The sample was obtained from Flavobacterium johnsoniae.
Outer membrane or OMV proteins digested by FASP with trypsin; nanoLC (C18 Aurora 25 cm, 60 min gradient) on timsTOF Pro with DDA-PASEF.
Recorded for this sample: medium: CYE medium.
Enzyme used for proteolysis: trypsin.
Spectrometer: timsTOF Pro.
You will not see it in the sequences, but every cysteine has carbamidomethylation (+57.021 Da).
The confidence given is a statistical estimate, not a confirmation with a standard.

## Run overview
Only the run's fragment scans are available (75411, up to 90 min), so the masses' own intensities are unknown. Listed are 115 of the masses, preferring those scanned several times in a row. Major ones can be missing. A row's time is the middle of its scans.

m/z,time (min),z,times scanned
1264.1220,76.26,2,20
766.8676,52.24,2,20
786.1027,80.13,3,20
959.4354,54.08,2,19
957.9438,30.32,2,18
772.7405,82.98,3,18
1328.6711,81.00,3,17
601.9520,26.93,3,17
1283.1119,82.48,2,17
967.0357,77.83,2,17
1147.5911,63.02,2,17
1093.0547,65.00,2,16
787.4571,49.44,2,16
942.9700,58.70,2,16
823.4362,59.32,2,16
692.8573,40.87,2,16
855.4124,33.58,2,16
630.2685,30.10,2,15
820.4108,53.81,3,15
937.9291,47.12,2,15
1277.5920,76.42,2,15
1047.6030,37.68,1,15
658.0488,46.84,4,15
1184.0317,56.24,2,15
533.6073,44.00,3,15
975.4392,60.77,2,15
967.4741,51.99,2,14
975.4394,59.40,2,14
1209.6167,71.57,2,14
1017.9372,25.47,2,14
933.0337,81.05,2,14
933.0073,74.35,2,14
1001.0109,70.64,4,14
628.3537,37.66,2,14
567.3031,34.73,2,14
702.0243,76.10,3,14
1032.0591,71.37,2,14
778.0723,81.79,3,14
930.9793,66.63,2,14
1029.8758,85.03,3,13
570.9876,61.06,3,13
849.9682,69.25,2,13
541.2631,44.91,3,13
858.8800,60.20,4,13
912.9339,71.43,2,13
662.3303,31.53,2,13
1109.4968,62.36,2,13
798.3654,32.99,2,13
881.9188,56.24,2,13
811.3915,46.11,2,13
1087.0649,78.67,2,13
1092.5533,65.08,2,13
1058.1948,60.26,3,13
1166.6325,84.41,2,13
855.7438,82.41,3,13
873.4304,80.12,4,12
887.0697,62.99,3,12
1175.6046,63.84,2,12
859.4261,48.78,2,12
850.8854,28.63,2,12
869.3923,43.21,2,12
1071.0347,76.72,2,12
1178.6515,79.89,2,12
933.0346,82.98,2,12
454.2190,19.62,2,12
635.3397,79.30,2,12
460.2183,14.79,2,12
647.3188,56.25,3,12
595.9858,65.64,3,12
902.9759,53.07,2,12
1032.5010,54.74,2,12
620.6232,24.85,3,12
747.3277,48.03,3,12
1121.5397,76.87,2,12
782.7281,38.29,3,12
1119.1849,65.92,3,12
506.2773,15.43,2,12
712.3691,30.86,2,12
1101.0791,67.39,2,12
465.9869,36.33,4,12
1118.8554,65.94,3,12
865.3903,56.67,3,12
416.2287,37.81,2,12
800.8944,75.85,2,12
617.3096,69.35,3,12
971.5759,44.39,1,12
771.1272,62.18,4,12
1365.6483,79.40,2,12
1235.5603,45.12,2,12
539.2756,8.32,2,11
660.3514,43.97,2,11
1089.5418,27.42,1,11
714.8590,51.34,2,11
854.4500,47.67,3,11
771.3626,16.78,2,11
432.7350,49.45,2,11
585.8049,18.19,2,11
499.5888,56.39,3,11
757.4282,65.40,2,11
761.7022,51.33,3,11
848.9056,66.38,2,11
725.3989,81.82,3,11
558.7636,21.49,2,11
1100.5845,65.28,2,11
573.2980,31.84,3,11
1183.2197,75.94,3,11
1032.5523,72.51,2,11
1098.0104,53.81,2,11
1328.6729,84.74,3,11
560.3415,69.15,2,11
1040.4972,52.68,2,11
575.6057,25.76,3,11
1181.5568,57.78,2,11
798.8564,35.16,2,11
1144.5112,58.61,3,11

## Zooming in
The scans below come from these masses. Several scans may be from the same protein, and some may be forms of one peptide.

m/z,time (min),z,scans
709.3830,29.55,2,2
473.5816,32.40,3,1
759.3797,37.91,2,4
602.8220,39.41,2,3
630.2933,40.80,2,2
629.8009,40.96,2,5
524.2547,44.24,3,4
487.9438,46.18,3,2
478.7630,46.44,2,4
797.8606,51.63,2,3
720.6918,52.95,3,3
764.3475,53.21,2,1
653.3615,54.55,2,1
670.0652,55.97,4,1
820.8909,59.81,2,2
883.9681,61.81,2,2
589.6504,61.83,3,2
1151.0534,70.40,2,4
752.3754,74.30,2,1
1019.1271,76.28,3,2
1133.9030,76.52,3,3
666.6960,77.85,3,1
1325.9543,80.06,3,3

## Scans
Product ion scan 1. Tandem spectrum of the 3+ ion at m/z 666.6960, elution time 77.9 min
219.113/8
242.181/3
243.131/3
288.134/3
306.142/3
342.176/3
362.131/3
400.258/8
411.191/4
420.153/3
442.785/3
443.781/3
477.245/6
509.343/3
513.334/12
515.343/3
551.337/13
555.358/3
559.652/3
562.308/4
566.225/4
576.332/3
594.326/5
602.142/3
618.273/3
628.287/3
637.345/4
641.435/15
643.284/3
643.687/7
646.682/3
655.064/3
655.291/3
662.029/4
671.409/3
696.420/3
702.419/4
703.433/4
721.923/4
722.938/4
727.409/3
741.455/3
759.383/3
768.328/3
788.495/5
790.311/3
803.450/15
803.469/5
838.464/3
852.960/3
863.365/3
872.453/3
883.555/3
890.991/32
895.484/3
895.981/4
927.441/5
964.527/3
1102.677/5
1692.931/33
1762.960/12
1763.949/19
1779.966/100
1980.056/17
Possible sequences: {"AFSSYNNIFAELKIPGVK": "99%"}
Peaks accounted for: y4 (400.258); y5 (513.334); y6 (641.435); y8 (883.555); y10^2 (551.337); y13^2 (721.923); y14^2 (803.450); y15 (1692.931); y16 (1779.966); b2 (219.113); b3 (306.142); y15-NH3^2 (838.464); b3-H2O (288.134); int NNI (342.176)

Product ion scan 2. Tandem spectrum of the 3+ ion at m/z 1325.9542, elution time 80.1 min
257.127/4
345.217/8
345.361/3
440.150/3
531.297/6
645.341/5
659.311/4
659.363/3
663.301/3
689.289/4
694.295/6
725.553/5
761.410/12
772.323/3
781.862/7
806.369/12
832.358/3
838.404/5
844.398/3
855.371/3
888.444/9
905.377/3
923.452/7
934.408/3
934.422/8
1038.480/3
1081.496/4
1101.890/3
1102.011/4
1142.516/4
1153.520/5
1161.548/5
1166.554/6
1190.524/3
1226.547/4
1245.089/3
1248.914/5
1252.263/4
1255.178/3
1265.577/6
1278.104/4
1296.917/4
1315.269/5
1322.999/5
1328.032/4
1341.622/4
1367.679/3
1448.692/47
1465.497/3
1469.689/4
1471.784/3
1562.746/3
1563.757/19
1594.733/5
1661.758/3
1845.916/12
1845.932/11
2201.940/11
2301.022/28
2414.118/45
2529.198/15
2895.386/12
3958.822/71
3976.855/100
Possible sequences: {"NGITSDAFQFYNLGQSEEEAVINPANQDYTQWGLR": "90%"}
Peaks accounted for: y4 (531.297); y5 (659.363); y8 (1038.480); y9 (1166.554); y12 (1448.692); y13 (1562.746); y13^2 (781.862); y14^2 (838.404); y16 (1845.932); y16^2 (923.452); y25 (2895.386); b7 (659.311); b8 (806.369); b9 (934.422); b10 (1081.496); b20 (2201.940); b21 (2301.022); b22 (2414.118); b11-H2O (1226.547); int PANQDY (689.289)

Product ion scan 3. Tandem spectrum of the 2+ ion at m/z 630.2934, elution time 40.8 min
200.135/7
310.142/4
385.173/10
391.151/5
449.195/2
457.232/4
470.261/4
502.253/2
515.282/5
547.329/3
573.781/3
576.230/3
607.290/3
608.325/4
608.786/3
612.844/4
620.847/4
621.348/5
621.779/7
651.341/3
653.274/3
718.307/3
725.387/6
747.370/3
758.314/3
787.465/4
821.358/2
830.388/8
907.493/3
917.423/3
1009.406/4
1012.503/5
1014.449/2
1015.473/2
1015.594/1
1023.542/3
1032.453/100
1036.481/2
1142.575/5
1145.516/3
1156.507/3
Possible sequences: {"NIN[Deamidated]SIYDYEK": "98%"}
Peaks accounted for: y6 (830.388); y7 (917.423); y8 (1032.453); y9 (1145.516); b7 (821.358); y8-H2O (1014.449); a2 (200.135); precursor-NH3^2 (621.779)

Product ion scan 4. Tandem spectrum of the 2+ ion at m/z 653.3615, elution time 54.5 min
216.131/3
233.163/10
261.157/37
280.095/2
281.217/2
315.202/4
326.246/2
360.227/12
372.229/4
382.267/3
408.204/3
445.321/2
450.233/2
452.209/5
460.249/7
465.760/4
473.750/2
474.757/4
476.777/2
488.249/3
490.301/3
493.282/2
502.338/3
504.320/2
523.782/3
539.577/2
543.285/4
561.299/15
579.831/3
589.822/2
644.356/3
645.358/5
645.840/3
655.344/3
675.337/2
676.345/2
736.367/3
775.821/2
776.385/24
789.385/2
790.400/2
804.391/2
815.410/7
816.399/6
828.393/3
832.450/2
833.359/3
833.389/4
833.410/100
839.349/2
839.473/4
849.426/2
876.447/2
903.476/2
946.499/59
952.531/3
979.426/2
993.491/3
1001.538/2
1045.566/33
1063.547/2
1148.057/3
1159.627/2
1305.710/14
Possible sequences: {"FLVIGTNTPSTR": "99%"}
Peaks accounted for: y4 (460.249); y5 (561.299); y6 (675.337); y7 (776.385); y8 (833.410); y9 (946.499); y9^2 (473.750); y10 (1045.566); y11^2 (579.831); b2 (261.157); b3 (360.227); y5-H2O (543.285); y8-H2O (815.410); y8-NH3 (816.399); y8-H2O^2 (408.204); a2 (233.163); precursor-H2O^2 (644.356); precursor (1305.710)

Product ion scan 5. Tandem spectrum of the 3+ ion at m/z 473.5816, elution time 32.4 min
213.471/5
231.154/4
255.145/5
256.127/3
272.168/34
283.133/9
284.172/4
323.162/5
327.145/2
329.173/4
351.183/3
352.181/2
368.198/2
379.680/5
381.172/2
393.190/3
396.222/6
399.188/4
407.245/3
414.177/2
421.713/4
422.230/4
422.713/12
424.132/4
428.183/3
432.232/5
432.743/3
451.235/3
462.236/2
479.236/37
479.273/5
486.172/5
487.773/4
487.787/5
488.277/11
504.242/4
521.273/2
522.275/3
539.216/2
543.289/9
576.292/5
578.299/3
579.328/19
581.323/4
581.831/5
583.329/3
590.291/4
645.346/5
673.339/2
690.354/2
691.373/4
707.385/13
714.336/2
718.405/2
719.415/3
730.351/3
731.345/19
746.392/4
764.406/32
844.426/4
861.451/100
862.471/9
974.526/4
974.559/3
Possible sequences: {"EESVLPGQKFER": "99%"}
Peaks accounted for: y3 (451.235); y4 (579.328); y5 (707.385); y6 (764.406); y7 (861.451); y8 (974.526); y8^2 (487.773); y11^2 (645.346); y5-NH3 (690.354); y6-H2O (746.392); y7-NH3 (844.426); y7-H2O^2 (422.230); y7-NH3^2 (422.713); int LPGQ (396.222)

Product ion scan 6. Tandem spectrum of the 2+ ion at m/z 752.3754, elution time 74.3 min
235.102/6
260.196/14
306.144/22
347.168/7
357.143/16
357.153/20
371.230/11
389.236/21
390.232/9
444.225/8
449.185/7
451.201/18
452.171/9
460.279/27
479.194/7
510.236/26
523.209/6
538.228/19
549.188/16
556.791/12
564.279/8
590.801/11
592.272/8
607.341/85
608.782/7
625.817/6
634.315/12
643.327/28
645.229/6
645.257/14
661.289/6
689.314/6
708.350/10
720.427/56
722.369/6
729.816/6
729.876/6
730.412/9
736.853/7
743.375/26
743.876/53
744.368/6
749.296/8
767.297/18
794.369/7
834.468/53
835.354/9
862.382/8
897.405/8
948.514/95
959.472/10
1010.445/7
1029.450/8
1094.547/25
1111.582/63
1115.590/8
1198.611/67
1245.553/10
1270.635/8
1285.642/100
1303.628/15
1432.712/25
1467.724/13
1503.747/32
Compared with scan 1, the neutral mass is about 494.33 Da lighter. The peaks in common include that scan's b3. Moved by the same mass: scan 1's y8 to 389.236 (y3 here), y15 to 1198.611 (y10 here), y16 to 1285.642 (y11 here).
Possible sequences: {"AFSSYNNIFAELK": "99%"}
Peaks accounted for: y2 (260.196); y3 (389.236); y4 (460.279); y5 (607.341); y6 (720.427); y7 (834.468); y8 (948.514); y9 (1111.582); y10 (1198.611); y11 (1285.642); y11^2 (643.327); y12 (1432.712); b3 (306.144); b8 (897.405); y3-H2O (371.230); y9-NH3 (1094.547); y10-H2O^2 (590.801); y11-H2O^2 (634.315); y12-NH3^2 (708.350); b5-H2O (538.228); b7-NH3 (767.297); precursor-H2O^2 (743.375); precursor-NH3^2 (743.876); precursor (1503.747)

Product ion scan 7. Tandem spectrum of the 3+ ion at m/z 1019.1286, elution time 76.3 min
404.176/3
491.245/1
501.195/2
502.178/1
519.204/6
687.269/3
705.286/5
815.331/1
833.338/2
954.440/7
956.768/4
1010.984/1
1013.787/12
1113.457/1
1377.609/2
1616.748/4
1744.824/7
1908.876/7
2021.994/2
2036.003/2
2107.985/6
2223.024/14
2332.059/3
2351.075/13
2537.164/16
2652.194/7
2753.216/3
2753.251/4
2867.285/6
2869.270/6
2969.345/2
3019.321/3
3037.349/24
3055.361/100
Possible sequences: {"STNTDWQDSLYGAGEMISHDVSVAGGTEK": "90%"}
Peaks accounted for: y5 (491.245); y16 (1616.748); y18 (1744.824); y19^2 (954.440); y20^2 (1010.984); y21 (2107.985); y22 (2223.024); y23 (2351.075); y24 (2537.164); y25 (2652.194); y26 (2753.251); y27 (2867.285); b4 (404.176); b5 (519.204); b6 (705.286); b7 (833.338); b5-H2O (501.195); b5-NH3 (502.178); b6-H2O (687.269); b7-H2O (815.331); precursor (3055.361)

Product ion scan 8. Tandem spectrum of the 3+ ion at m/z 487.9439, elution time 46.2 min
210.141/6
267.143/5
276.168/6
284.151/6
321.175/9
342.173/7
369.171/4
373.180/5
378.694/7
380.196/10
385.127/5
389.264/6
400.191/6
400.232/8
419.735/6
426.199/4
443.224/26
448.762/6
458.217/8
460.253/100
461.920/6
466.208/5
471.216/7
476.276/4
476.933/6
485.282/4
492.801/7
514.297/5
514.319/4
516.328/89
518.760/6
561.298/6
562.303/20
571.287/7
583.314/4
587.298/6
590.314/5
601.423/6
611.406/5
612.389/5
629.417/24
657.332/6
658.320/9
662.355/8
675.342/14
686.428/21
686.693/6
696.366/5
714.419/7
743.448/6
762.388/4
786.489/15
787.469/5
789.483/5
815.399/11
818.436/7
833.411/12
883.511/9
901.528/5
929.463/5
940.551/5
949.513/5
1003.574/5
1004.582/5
Relative to scan 4, this peptide measures about 156.10 Da heavier. Shared peaks include scan 4's y4, y5, y6 and y8. Shifted by that mass: that scan's b3 to 516.328 (b4 here).
Possible sequences: {"RFLVIGTNTPSTR": "99%"}
Peaks accounted for: y2 (276.168); y4 (460.253); y5 (561.298); y6 (675.342); y8 (833.411); b4 (516.328); b5 (629.417); b6 (686.428); b7 (787.469); b8 (901.528); y4-NH3 (443.224); y6-H2O (657.332); y6-NH3 (658.320); y8-H2O (815.399); y9-NH3 (929.463); b3-NH3 (400.232); b5-H2O (611.406); b5-NH3 (612.389); b8-H2O (883.511); a3 (389.264)

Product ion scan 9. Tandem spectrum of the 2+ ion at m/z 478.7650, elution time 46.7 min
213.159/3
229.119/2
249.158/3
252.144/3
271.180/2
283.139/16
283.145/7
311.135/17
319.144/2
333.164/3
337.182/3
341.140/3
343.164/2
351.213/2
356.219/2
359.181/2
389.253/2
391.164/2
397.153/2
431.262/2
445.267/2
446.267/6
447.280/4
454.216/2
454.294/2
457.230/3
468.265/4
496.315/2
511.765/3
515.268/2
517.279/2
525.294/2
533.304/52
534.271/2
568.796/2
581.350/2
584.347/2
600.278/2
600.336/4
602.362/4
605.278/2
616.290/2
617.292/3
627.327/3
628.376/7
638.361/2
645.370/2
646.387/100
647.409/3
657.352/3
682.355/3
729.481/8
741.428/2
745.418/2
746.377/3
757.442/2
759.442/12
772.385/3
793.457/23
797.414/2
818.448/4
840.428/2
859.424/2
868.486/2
Possible sequences: {"YFISGTIR": "99%"}
Peaks accounted for: y3 (389.253); y4 (446.267); y5 (533.304); y6 (646.387); y7 (793.457); b2 (311.135); y2-NH3 (271.180); y6-H2O (628.376); a2 (283.145)

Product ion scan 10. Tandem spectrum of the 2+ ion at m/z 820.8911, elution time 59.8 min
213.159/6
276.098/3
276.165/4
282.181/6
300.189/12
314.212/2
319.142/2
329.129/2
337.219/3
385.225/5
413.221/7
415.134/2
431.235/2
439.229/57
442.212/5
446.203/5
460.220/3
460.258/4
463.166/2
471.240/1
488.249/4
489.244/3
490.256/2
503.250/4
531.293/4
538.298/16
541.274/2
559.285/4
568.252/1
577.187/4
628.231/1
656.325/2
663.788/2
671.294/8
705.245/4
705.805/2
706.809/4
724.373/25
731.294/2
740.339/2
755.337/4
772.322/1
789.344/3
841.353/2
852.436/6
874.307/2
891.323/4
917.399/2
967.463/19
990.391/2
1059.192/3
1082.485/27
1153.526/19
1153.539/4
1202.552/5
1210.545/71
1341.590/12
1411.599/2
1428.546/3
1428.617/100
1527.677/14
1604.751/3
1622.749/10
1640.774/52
Possible sequences: {"IVSMGADDQWVYTR": "99%"}
Peaks accounted for: y2 (276.165); y3 (439.229); y4 (538.298); y5 (724.373); y6 (852.436); y7 (967.463); y8 (1082.485); y9 (1153.526); y10 (1210.545); y11 (1341.590); y11^2 (671.294); y12 (1428.617); y13 (1527.677); b2 (213.159); b3 (300.189); b4 (431.235); b5 (488.249); b6 (559.285); b8 (789.344); b9 (917.399); b11 (1202.552); y9-H2O^2 (568.252); y12-NH3 (1411.599); y12-H2O^2 (705.805); y13-H2O^2 (755.337); b3-H2O (282.181); b4-H2O (413.221); b6-H2O (541.274); a5 (460.258); a6 (531.293); precursor (1640.774)

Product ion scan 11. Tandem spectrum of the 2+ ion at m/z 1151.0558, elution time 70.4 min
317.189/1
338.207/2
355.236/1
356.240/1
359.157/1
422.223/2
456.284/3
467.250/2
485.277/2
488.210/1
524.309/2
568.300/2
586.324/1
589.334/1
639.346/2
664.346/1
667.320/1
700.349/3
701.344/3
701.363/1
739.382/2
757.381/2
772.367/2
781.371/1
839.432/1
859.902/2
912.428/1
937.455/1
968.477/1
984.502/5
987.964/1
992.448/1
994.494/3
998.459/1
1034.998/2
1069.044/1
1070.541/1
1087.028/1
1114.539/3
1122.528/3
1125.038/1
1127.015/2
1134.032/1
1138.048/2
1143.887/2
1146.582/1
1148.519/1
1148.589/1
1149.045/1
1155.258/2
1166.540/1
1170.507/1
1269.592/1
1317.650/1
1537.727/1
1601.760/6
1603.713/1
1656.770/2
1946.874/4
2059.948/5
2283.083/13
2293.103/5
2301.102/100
Possible sequences: {"QIIETDPDFQGGFNTNLTYK": "90%"}
Peaks accounted for: y4 (524.309); y10 (1114.539); y14 (1601.760); y17 (1946.874); y18 (2059.948); y19^2 (1087.028); b3 (355.236); b6 (700.349); b8 (912.428); b3-NH3 (338.207); b4-NH3 (467.250); b5-NH3 (568.300); precursor (2301.102)

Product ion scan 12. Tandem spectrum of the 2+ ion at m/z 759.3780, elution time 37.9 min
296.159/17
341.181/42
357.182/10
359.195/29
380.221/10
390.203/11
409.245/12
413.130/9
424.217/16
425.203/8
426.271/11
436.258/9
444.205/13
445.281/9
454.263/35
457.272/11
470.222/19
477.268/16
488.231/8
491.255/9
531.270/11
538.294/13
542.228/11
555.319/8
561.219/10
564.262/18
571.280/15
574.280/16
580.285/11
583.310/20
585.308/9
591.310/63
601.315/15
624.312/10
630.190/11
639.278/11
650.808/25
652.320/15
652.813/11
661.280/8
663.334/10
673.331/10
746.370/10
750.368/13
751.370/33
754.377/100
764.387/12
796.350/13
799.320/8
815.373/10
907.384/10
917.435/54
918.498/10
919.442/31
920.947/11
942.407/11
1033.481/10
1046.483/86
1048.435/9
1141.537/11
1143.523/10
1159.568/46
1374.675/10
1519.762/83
Possible sequences: {"LSGTLEYYNTQTK": "99%"}
Peaks accounted for: y4 (477.268); y5 (591.310); y6 (754.377); y7 (917.435); y8 (1046.483); y9 (1159.568); y9^2 (580.285); b4 (359.195); b6 (601.315); b7 (764.387); y5-NH3 (574.280); y9-H2O (1141.537); y9-H2O^2 (571.280); y11-NH3^2 (650.808); b4-H2O (341.181); b5-H2O (454.263); b6-H2O (583.310); b7-H2O (746.370); precursor-H2O^2 (750.368); int YYNT (542.228)

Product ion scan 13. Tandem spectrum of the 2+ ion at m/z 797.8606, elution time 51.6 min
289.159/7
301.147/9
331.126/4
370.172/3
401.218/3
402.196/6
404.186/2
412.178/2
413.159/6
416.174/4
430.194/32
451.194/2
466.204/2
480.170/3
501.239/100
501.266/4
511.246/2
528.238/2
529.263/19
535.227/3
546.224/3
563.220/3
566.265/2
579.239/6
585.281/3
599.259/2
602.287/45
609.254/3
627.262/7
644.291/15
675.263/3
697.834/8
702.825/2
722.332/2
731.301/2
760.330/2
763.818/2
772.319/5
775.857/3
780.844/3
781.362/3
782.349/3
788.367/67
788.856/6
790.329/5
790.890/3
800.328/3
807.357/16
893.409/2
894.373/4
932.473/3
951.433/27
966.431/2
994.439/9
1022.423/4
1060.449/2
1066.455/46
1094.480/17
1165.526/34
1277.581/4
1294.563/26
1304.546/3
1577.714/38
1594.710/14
Possible sequences: {"SNVEVDYWTPDNR": "99%"}
Peaks accounted for: y2 (289.159); y3 (404.186); y4 (501.239); y5 (602.287); y6 (788.367); y7 (951.433); y8 (1066.455); y9 (1165.526); y10 (1294.563); b3 (301.147); b4 (430.194); b5 (529.263); b6 (644.291); b7 (807.357); b9 (1094.480); b4-H2O (412.178); b4-NH3 (413.159); b5-H2O (511.246); b6-NH3 (627.262); b7-NH3 (790.329); a4 (402.196); a5 (501.266); precursor-H2O^2 (788.856); precursor (1594.710); int YWT (451.194)

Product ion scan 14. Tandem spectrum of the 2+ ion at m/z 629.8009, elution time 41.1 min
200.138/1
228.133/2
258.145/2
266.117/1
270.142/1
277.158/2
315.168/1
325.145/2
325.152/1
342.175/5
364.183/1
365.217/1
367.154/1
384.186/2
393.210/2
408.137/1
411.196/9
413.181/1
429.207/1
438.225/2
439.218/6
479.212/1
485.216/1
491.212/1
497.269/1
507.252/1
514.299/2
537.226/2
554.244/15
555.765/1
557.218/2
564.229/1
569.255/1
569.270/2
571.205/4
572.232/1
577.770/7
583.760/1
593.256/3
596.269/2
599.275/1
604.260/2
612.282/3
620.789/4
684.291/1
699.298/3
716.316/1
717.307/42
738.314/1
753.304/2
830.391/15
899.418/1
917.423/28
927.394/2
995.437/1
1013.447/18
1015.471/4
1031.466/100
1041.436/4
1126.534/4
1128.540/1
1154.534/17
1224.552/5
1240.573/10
Relative to scan 3, this peptide measures about 0.99 Da lighter. Recurring here: that scan's y6 and y7. Shifted by that mass: that scan's y8 to 1031.466.
Possible sequences: {"NINSIYDYEK": "99%"}
Peaks accounted for: y3 (439.218); y4 (554.244); y5 (717.307); y6 (830.391); y7 (917.423); y8 (1031.466); b2 (228.133); b3 (342.175); b4 (429.207); y2-H2O (258.145); y5-H2O (699.298); y7-H2O (899.418); y8-H2O (1013.447); y9-H2O (1126.534); b3-NH3 (325.152); b4-H2O (411.196); a2 (200.138); precursor-H2O^2 (620.789); int INS (315.168); int SIY (364.183); int DYE (408.137); int SIYD (479.212); int YDYE (571.205)

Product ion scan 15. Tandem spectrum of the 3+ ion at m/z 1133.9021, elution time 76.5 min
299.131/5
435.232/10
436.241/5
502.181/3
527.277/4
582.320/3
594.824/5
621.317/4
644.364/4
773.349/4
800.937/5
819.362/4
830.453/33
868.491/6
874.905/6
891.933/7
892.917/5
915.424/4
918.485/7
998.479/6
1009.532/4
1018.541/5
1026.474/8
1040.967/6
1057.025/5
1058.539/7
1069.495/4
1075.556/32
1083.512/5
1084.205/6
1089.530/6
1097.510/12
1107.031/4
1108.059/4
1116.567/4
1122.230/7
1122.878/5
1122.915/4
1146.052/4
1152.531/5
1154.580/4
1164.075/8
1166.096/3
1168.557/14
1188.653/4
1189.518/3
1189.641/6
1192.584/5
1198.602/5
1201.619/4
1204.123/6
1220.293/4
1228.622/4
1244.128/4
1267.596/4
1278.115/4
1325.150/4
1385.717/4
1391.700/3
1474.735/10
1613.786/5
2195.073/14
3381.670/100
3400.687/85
Possible sequences: {"IGFTTNSNYAVTNGDNIGTGTILGTSPLANPYR": "90%"}
Peaks accounted for: y3 (435.232); y7 (830.453); y9 (1018.541); y10 (1075.556); y11 (1188.653); y11^2 (594.824); y22^2 (1116.567); y23^2 (1166.096); y24^2 (1201.619); b10 (1069.495); b11 (1168.557); y10-NH3 (1058.539); y13-NH3 (1385.717); y21-H2O^2 (1057.025); y22-NH3^2 (1108.059)

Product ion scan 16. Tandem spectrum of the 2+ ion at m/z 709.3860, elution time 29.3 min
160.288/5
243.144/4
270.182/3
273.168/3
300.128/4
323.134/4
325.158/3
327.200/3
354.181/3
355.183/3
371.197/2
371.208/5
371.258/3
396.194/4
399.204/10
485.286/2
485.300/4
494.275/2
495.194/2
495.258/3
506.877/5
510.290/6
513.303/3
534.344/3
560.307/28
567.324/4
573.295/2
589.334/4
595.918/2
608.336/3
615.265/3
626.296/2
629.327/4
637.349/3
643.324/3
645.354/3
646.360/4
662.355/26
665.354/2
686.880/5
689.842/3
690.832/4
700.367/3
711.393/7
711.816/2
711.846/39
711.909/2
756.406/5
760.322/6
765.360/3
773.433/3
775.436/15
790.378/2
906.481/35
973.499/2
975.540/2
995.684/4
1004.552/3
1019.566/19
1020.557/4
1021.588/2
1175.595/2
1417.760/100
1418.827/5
Possible sequences: {"GANGVIMITSNKGR": "90%"}
Peaks accounted for: y6 (662.355); y7 (775.436); y8 (906.481); y9 (1019.566); y9^2 (510.290); y12^2 (645.354); b4 (300.128); b5 (399.204); b7 (643.324); b8 (756.406); b6-H2O (494.275); b6-NH3 (495.258); b7-NH3 (626.296); precursor-H2O^2 (700.367); precursor (1417.760); int GVI (270.182)

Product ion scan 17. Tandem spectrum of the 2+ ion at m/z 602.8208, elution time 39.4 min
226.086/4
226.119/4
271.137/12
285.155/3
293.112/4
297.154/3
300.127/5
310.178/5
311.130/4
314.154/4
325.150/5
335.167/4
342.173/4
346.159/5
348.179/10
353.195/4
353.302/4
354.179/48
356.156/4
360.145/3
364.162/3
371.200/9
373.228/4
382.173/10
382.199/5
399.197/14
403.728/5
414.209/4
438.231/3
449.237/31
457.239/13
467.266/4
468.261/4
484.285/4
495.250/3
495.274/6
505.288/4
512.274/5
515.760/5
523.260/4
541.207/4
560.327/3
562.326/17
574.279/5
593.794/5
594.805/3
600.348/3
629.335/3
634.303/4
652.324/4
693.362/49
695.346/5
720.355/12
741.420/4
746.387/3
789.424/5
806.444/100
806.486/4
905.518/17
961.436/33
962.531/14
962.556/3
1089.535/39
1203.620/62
Relative to scan 16, the neutral mass is about 213.13 Da lighter. The peaks in common include scan 16's b4 and b5. Shifted by that mass, divided by the ion's charge: scan 16's y8 to 693.362 (y6 here), y9 to 806.444 (y7 here), y9^2 to 403.728 (y7^2 here).
Possible sequences: {"GANGVIMITSNK": "99%"}
Peaks accounted for: y4 (449.237); y5 (562.326); y6 (693.362); y7 (806.444); y7^2 (403.728); y8 (905.518); y9 (962.531); b4 (300.127); b5 (399.197); b6 (512.274); y7-NH3 (789.424); b3-NH3 (226.086); b5-NH3 (382.173); b6-NH3 (495.250); a6 (484.285)

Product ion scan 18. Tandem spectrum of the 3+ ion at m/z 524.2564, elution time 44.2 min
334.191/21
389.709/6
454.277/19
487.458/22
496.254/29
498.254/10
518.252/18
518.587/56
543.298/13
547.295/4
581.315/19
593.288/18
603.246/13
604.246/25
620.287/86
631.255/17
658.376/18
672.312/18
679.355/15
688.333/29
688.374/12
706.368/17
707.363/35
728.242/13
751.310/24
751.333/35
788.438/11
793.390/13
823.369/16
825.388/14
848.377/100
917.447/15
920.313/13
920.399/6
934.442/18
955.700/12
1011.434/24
Possible sequences: {"QVFGKYPMMNAER": "90%"}
Peaks accounted for: y5 (620.287); y6 (751.333); y7 (848.377); y8 (1011.434); y11^2 (672.312); y5-NH3 (603.246); b5-NH3 (543.298); b6-NH3 (706.368); b8-NH3 (934.442); precursor-H2O^3 (518.252); precursor-NH3^3 (518.587); int FGKY (496.254)

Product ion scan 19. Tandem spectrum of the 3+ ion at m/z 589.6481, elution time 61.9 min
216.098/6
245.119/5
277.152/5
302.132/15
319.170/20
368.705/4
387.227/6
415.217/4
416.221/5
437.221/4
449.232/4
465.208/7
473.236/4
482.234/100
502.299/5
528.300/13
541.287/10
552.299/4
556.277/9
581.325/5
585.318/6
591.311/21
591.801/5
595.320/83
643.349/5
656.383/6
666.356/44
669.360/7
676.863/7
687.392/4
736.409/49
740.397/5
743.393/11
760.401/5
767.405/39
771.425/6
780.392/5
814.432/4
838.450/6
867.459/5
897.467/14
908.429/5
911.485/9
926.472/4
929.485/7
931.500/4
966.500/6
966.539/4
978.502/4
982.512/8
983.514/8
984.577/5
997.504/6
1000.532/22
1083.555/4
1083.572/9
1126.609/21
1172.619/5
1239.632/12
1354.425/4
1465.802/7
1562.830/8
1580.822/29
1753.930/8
Possible sequences: {"SVDILKDASATAIYGSR": "99%"}
Peaks accounted for: y3 (319.170); y4 (482.234); y5 (595.320); y6 (666.356); y7 (767.405); y8 (838.450); y11^2 (556.277); y12 (1239.632); y13^2 (676.863); y14 (1465.802); y15 (1580.822); b3 (302.132); b4 (415.217); b5 (528.300); b7 (771.425); b9 (929.485); b10 (1000.532); b12 (1172.619); b13^2 (643.349); y4-NH3 (465.208); y9-NH3 (908.429); y10-H2O (978.502); y15-H2O (1562.830); b9-H2O (911.485); b10-H2O (982.512); b10-NH3 (983.514); b11-H2O (1083.572); int IY (277.152)

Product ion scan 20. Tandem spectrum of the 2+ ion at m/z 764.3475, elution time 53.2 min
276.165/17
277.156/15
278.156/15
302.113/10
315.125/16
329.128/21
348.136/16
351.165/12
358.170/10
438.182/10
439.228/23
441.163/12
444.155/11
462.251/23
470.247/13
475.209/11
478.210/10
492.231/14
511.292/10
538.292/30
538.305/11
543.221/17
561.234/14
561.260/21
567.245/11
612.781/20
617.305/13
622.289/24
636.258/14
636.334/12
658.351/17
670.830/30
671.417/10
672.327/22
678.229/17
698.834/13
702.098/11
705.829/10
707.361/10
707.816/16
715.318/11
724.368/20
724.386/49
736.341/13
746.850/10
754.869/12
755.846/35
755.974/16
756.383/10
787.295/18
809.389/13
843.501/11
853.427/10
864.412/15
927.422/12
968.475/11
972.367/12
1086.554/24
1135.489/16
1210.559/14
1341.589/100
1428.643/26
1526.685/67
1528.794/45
Relative to scan 10, the neutral mass is about 113.09 Da lighter. Recurring here: that scan's y2, y3, y4, y5, y10, y11 and y12.
Possible sequences: {"VSMGADDQWVYTR": "99%"}
Peaks accounted for: y2 (276.165); y3 (439.228); y4 (538.292); y5 (724.386); y10 (1210.559); y11 (1341.589); y12 (1428.643); b6 (561.234); y5-NH3 (707.361); b6-H2O (543.221); b8-NH3 (787.295); precursor-NH3^2 (755.846)

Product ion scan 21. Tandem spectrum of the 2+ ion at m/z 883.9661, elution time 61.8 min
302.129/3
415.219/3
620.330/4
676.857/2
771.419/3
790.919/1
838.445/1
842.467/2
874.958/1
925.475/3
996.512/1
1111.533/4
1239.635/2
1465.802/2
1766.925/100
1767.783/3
Same neutral mass as scan 19, in a different charge state and at about the same time. Recurring here: that scan's b3, b4, b7, y8, y12, y13^2 and y14.
Possible sequences: {"SVDILKDASATAIYGSR": "99%"}
Peaks accounted for: y8 (838.445); y9 (925.475); y10 (996.512); y11 (1111.533); y12 (1239.635); y12^2 (620.330); y13^2 (676.857); y14 (1465.802); y15^2 (790.919); b3 (302.129); b4 (415.219); b7 (771.419); b8 (842.467); precursor-H2O^2 (874.958); precursor (1766.925)

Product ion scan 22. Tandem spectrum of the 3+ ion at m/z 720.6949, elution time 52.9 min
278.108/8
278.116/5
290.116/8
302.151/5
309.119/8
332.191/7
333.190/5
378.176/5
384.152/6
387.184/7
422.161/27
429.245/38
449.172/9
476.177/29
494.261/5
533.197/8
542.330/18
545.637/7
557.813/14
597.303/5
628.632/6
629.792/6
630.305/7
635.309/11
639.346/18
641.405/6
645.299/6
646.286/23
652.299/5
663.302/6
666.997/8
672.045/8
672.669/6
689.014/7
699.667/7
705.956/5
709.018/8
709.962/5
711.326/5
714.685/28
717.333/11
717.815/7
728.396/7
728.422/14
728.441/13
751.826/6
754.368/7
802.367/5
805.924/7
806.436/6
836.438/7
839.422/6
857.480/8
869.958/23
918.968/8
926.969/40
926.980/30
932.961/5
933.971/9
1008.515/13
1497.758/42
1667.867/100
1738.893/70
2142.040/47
Possible sequences: {"GSYNAGLGYYKEESVLPGQK": "99%"}
Peaks accounted for: y3 (332.191); y4 (429.245); y5 (542.330); y6 (641.405); y7 (728.422); y8 (857.480); y10^2 (557.813); y11^2 (639.346); y13 (1497.758); y14^2 (805.924); y15 (1667.867); y16 (1738.893); y16^2 (869.958); y17^2 (926.980); y18^2 (1008.515); y18^3 (672.669); b4 (422.161); b7 (663.302); b12^2 (652.299); b3-H2O (290.116); b5-NH3 (476.177); b6-NH3 (533.197); b7-H2O (645.299); b7-NH3 (646.286); b14-NH3^2 (751.826); precursor-H2O^3 (714.685); int YN (278.116)

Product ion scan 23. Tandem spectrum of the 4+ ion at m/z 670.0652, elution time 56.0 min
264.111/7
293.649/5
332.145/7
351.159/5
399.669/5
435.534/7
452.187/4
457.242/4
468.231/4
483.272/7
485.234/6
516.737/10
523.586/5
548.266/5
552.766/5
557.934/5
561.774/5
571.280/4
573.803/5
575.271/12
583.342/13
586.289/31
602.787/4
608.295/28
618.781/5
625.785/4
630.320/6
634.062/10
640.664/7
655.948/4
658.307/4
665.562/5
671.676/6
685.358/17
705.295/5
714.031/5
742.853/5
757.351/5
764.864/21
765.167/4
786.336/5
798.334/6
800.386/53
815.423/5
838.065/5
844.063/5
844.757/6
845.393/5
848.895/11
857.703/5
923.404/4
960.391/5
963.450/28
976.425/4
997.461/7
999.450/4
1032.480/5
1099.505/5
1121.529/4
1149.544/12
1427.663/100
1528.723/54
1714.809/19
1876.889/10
Possible sequences: {"RSNVEVDYWTPDNRDAEFPNPR": "90%"}
Peaks accounted for: y4 (483.272); y10^2 (608.295); y12 (1427.663); y13 (1528.723); y13^2 (764.864); y14 (1714.809); b5 (586.289); b5^2 (293.649); b6 (685.358); b7 (800.386); b8 (963.450); b9 (1149.544); b9^2 (575.271); b10^2 (625.785); y14-H2O^2 (848.895); a9 (1121.529); precursor-H2O^4 (665.562)

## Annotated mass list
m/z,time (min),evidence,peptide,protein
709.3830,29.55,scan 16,GANGVIMITSNKGR,SusC-like TonB-dependent receptor (A5FD25)
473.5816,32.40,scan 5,EESVLPGQKFER,SusC-like TonB-dependent receptor (A5FD25)
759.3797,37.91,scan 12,LSGTLEYYNTQTK,SusC-like TonB-dependent receptor (A5FD25)
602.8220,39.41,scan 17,GANGVIMITSNK,SusC-like TonB-dependent receptor (A5FD25)
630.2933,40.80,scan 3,NIN[Deamidated]SIYDYEK,SusC-like TonB-dependent receptor (A5FD25)
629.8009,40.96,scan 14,NINSIYDYEK,SusC-like TonB-dependent receptor (A5FD25)
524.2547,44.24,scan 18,QVFGKYPMMNAER,SusC-like TonB-dependent receptor (A5FD25)
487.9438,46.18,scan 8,RFLVIGTNTPSTR,SusC-like TonB-dependent receptor (A5FD25)
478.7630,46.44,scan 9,YFISGTIR,SusC-like TonB-dependent receptor (A5FD25)
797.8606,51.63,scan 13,SNVEVDYWTPDNR,SusC-like TonB-dependent receptor (A5FD25)
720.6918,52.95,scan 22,GSYNAGLGYYKEESVLPGQK,SusC-like TonB-dependent receptor (A5FD25)
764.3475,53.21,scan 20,VSMGADDQWVYTR,SusC-like TonB-dependent receptor (A5FD25)
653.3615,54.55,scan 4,FLVIGTNTPSTR,SusC-like TonB-dependent receptor (A5FD25)
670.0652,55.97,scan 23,RSNVEVDYWTPDNRDAEFPNPR,SusC-like TonB-dependent receptor (A5FD25)
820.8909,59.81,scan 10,IVSMGADDQWVYTR,SusC-like TonB-dependent receptor (A5FD25)
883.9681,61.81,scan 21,SVDILKDASATAIYGSR,SusC-like TonB-dependent receptor (A5FD25)
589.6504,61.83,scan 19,SVDILKDASATAIYGSR,SusC-like TonB-dependent receptor (A5FD25)
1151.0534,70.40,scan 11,QIIETDPDFQGGFNTNLTYK,SusC-like TonB-dependent receptor (A5FD25)
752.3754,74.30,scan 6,AFSSYNNIFAELK,SusC-like TonB-dependent receptor (A5FD25)
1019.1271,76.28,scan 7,STNTDWQDSLYGAGEMISHDVSVAGGTEK,SusC-like TonB-dependent receptor (A5FD25)
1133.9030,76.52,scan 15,IGFTTNSNYAVTNGDNIGTGTILGTSPLANPYR,SusC-like TonB-dependent receptor (A5FD25)
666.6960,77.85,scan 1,AFSSYNNIFAELKIPGVK,SusC-like TonB-dependent receptor (A5FD25)
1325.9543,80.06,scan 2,NGITSDAFQFYNLGQSEEEAVINPANQDYTQWGLR,SusC-like TonB-dependent receptor (A5FD25)

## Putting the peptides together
- Scans 1, 2, 3, 4, 5, 6, 7, 8, 9, 10, 11, 12, 13, 14, 15, 16, 17, 18, 19, 20, 21, 22 and 23: 21 peptides of SusC-like TonB-dependent receptor (Fjoh_3882, A5FD25). These scans cover residues 208-238, 255-267, 287-338, 355-387, 395-408, 424-441, 526-560, 574-581, 691-703, 782-791, 846-865, 899-920 and 1008-1020 of its 1030 residues.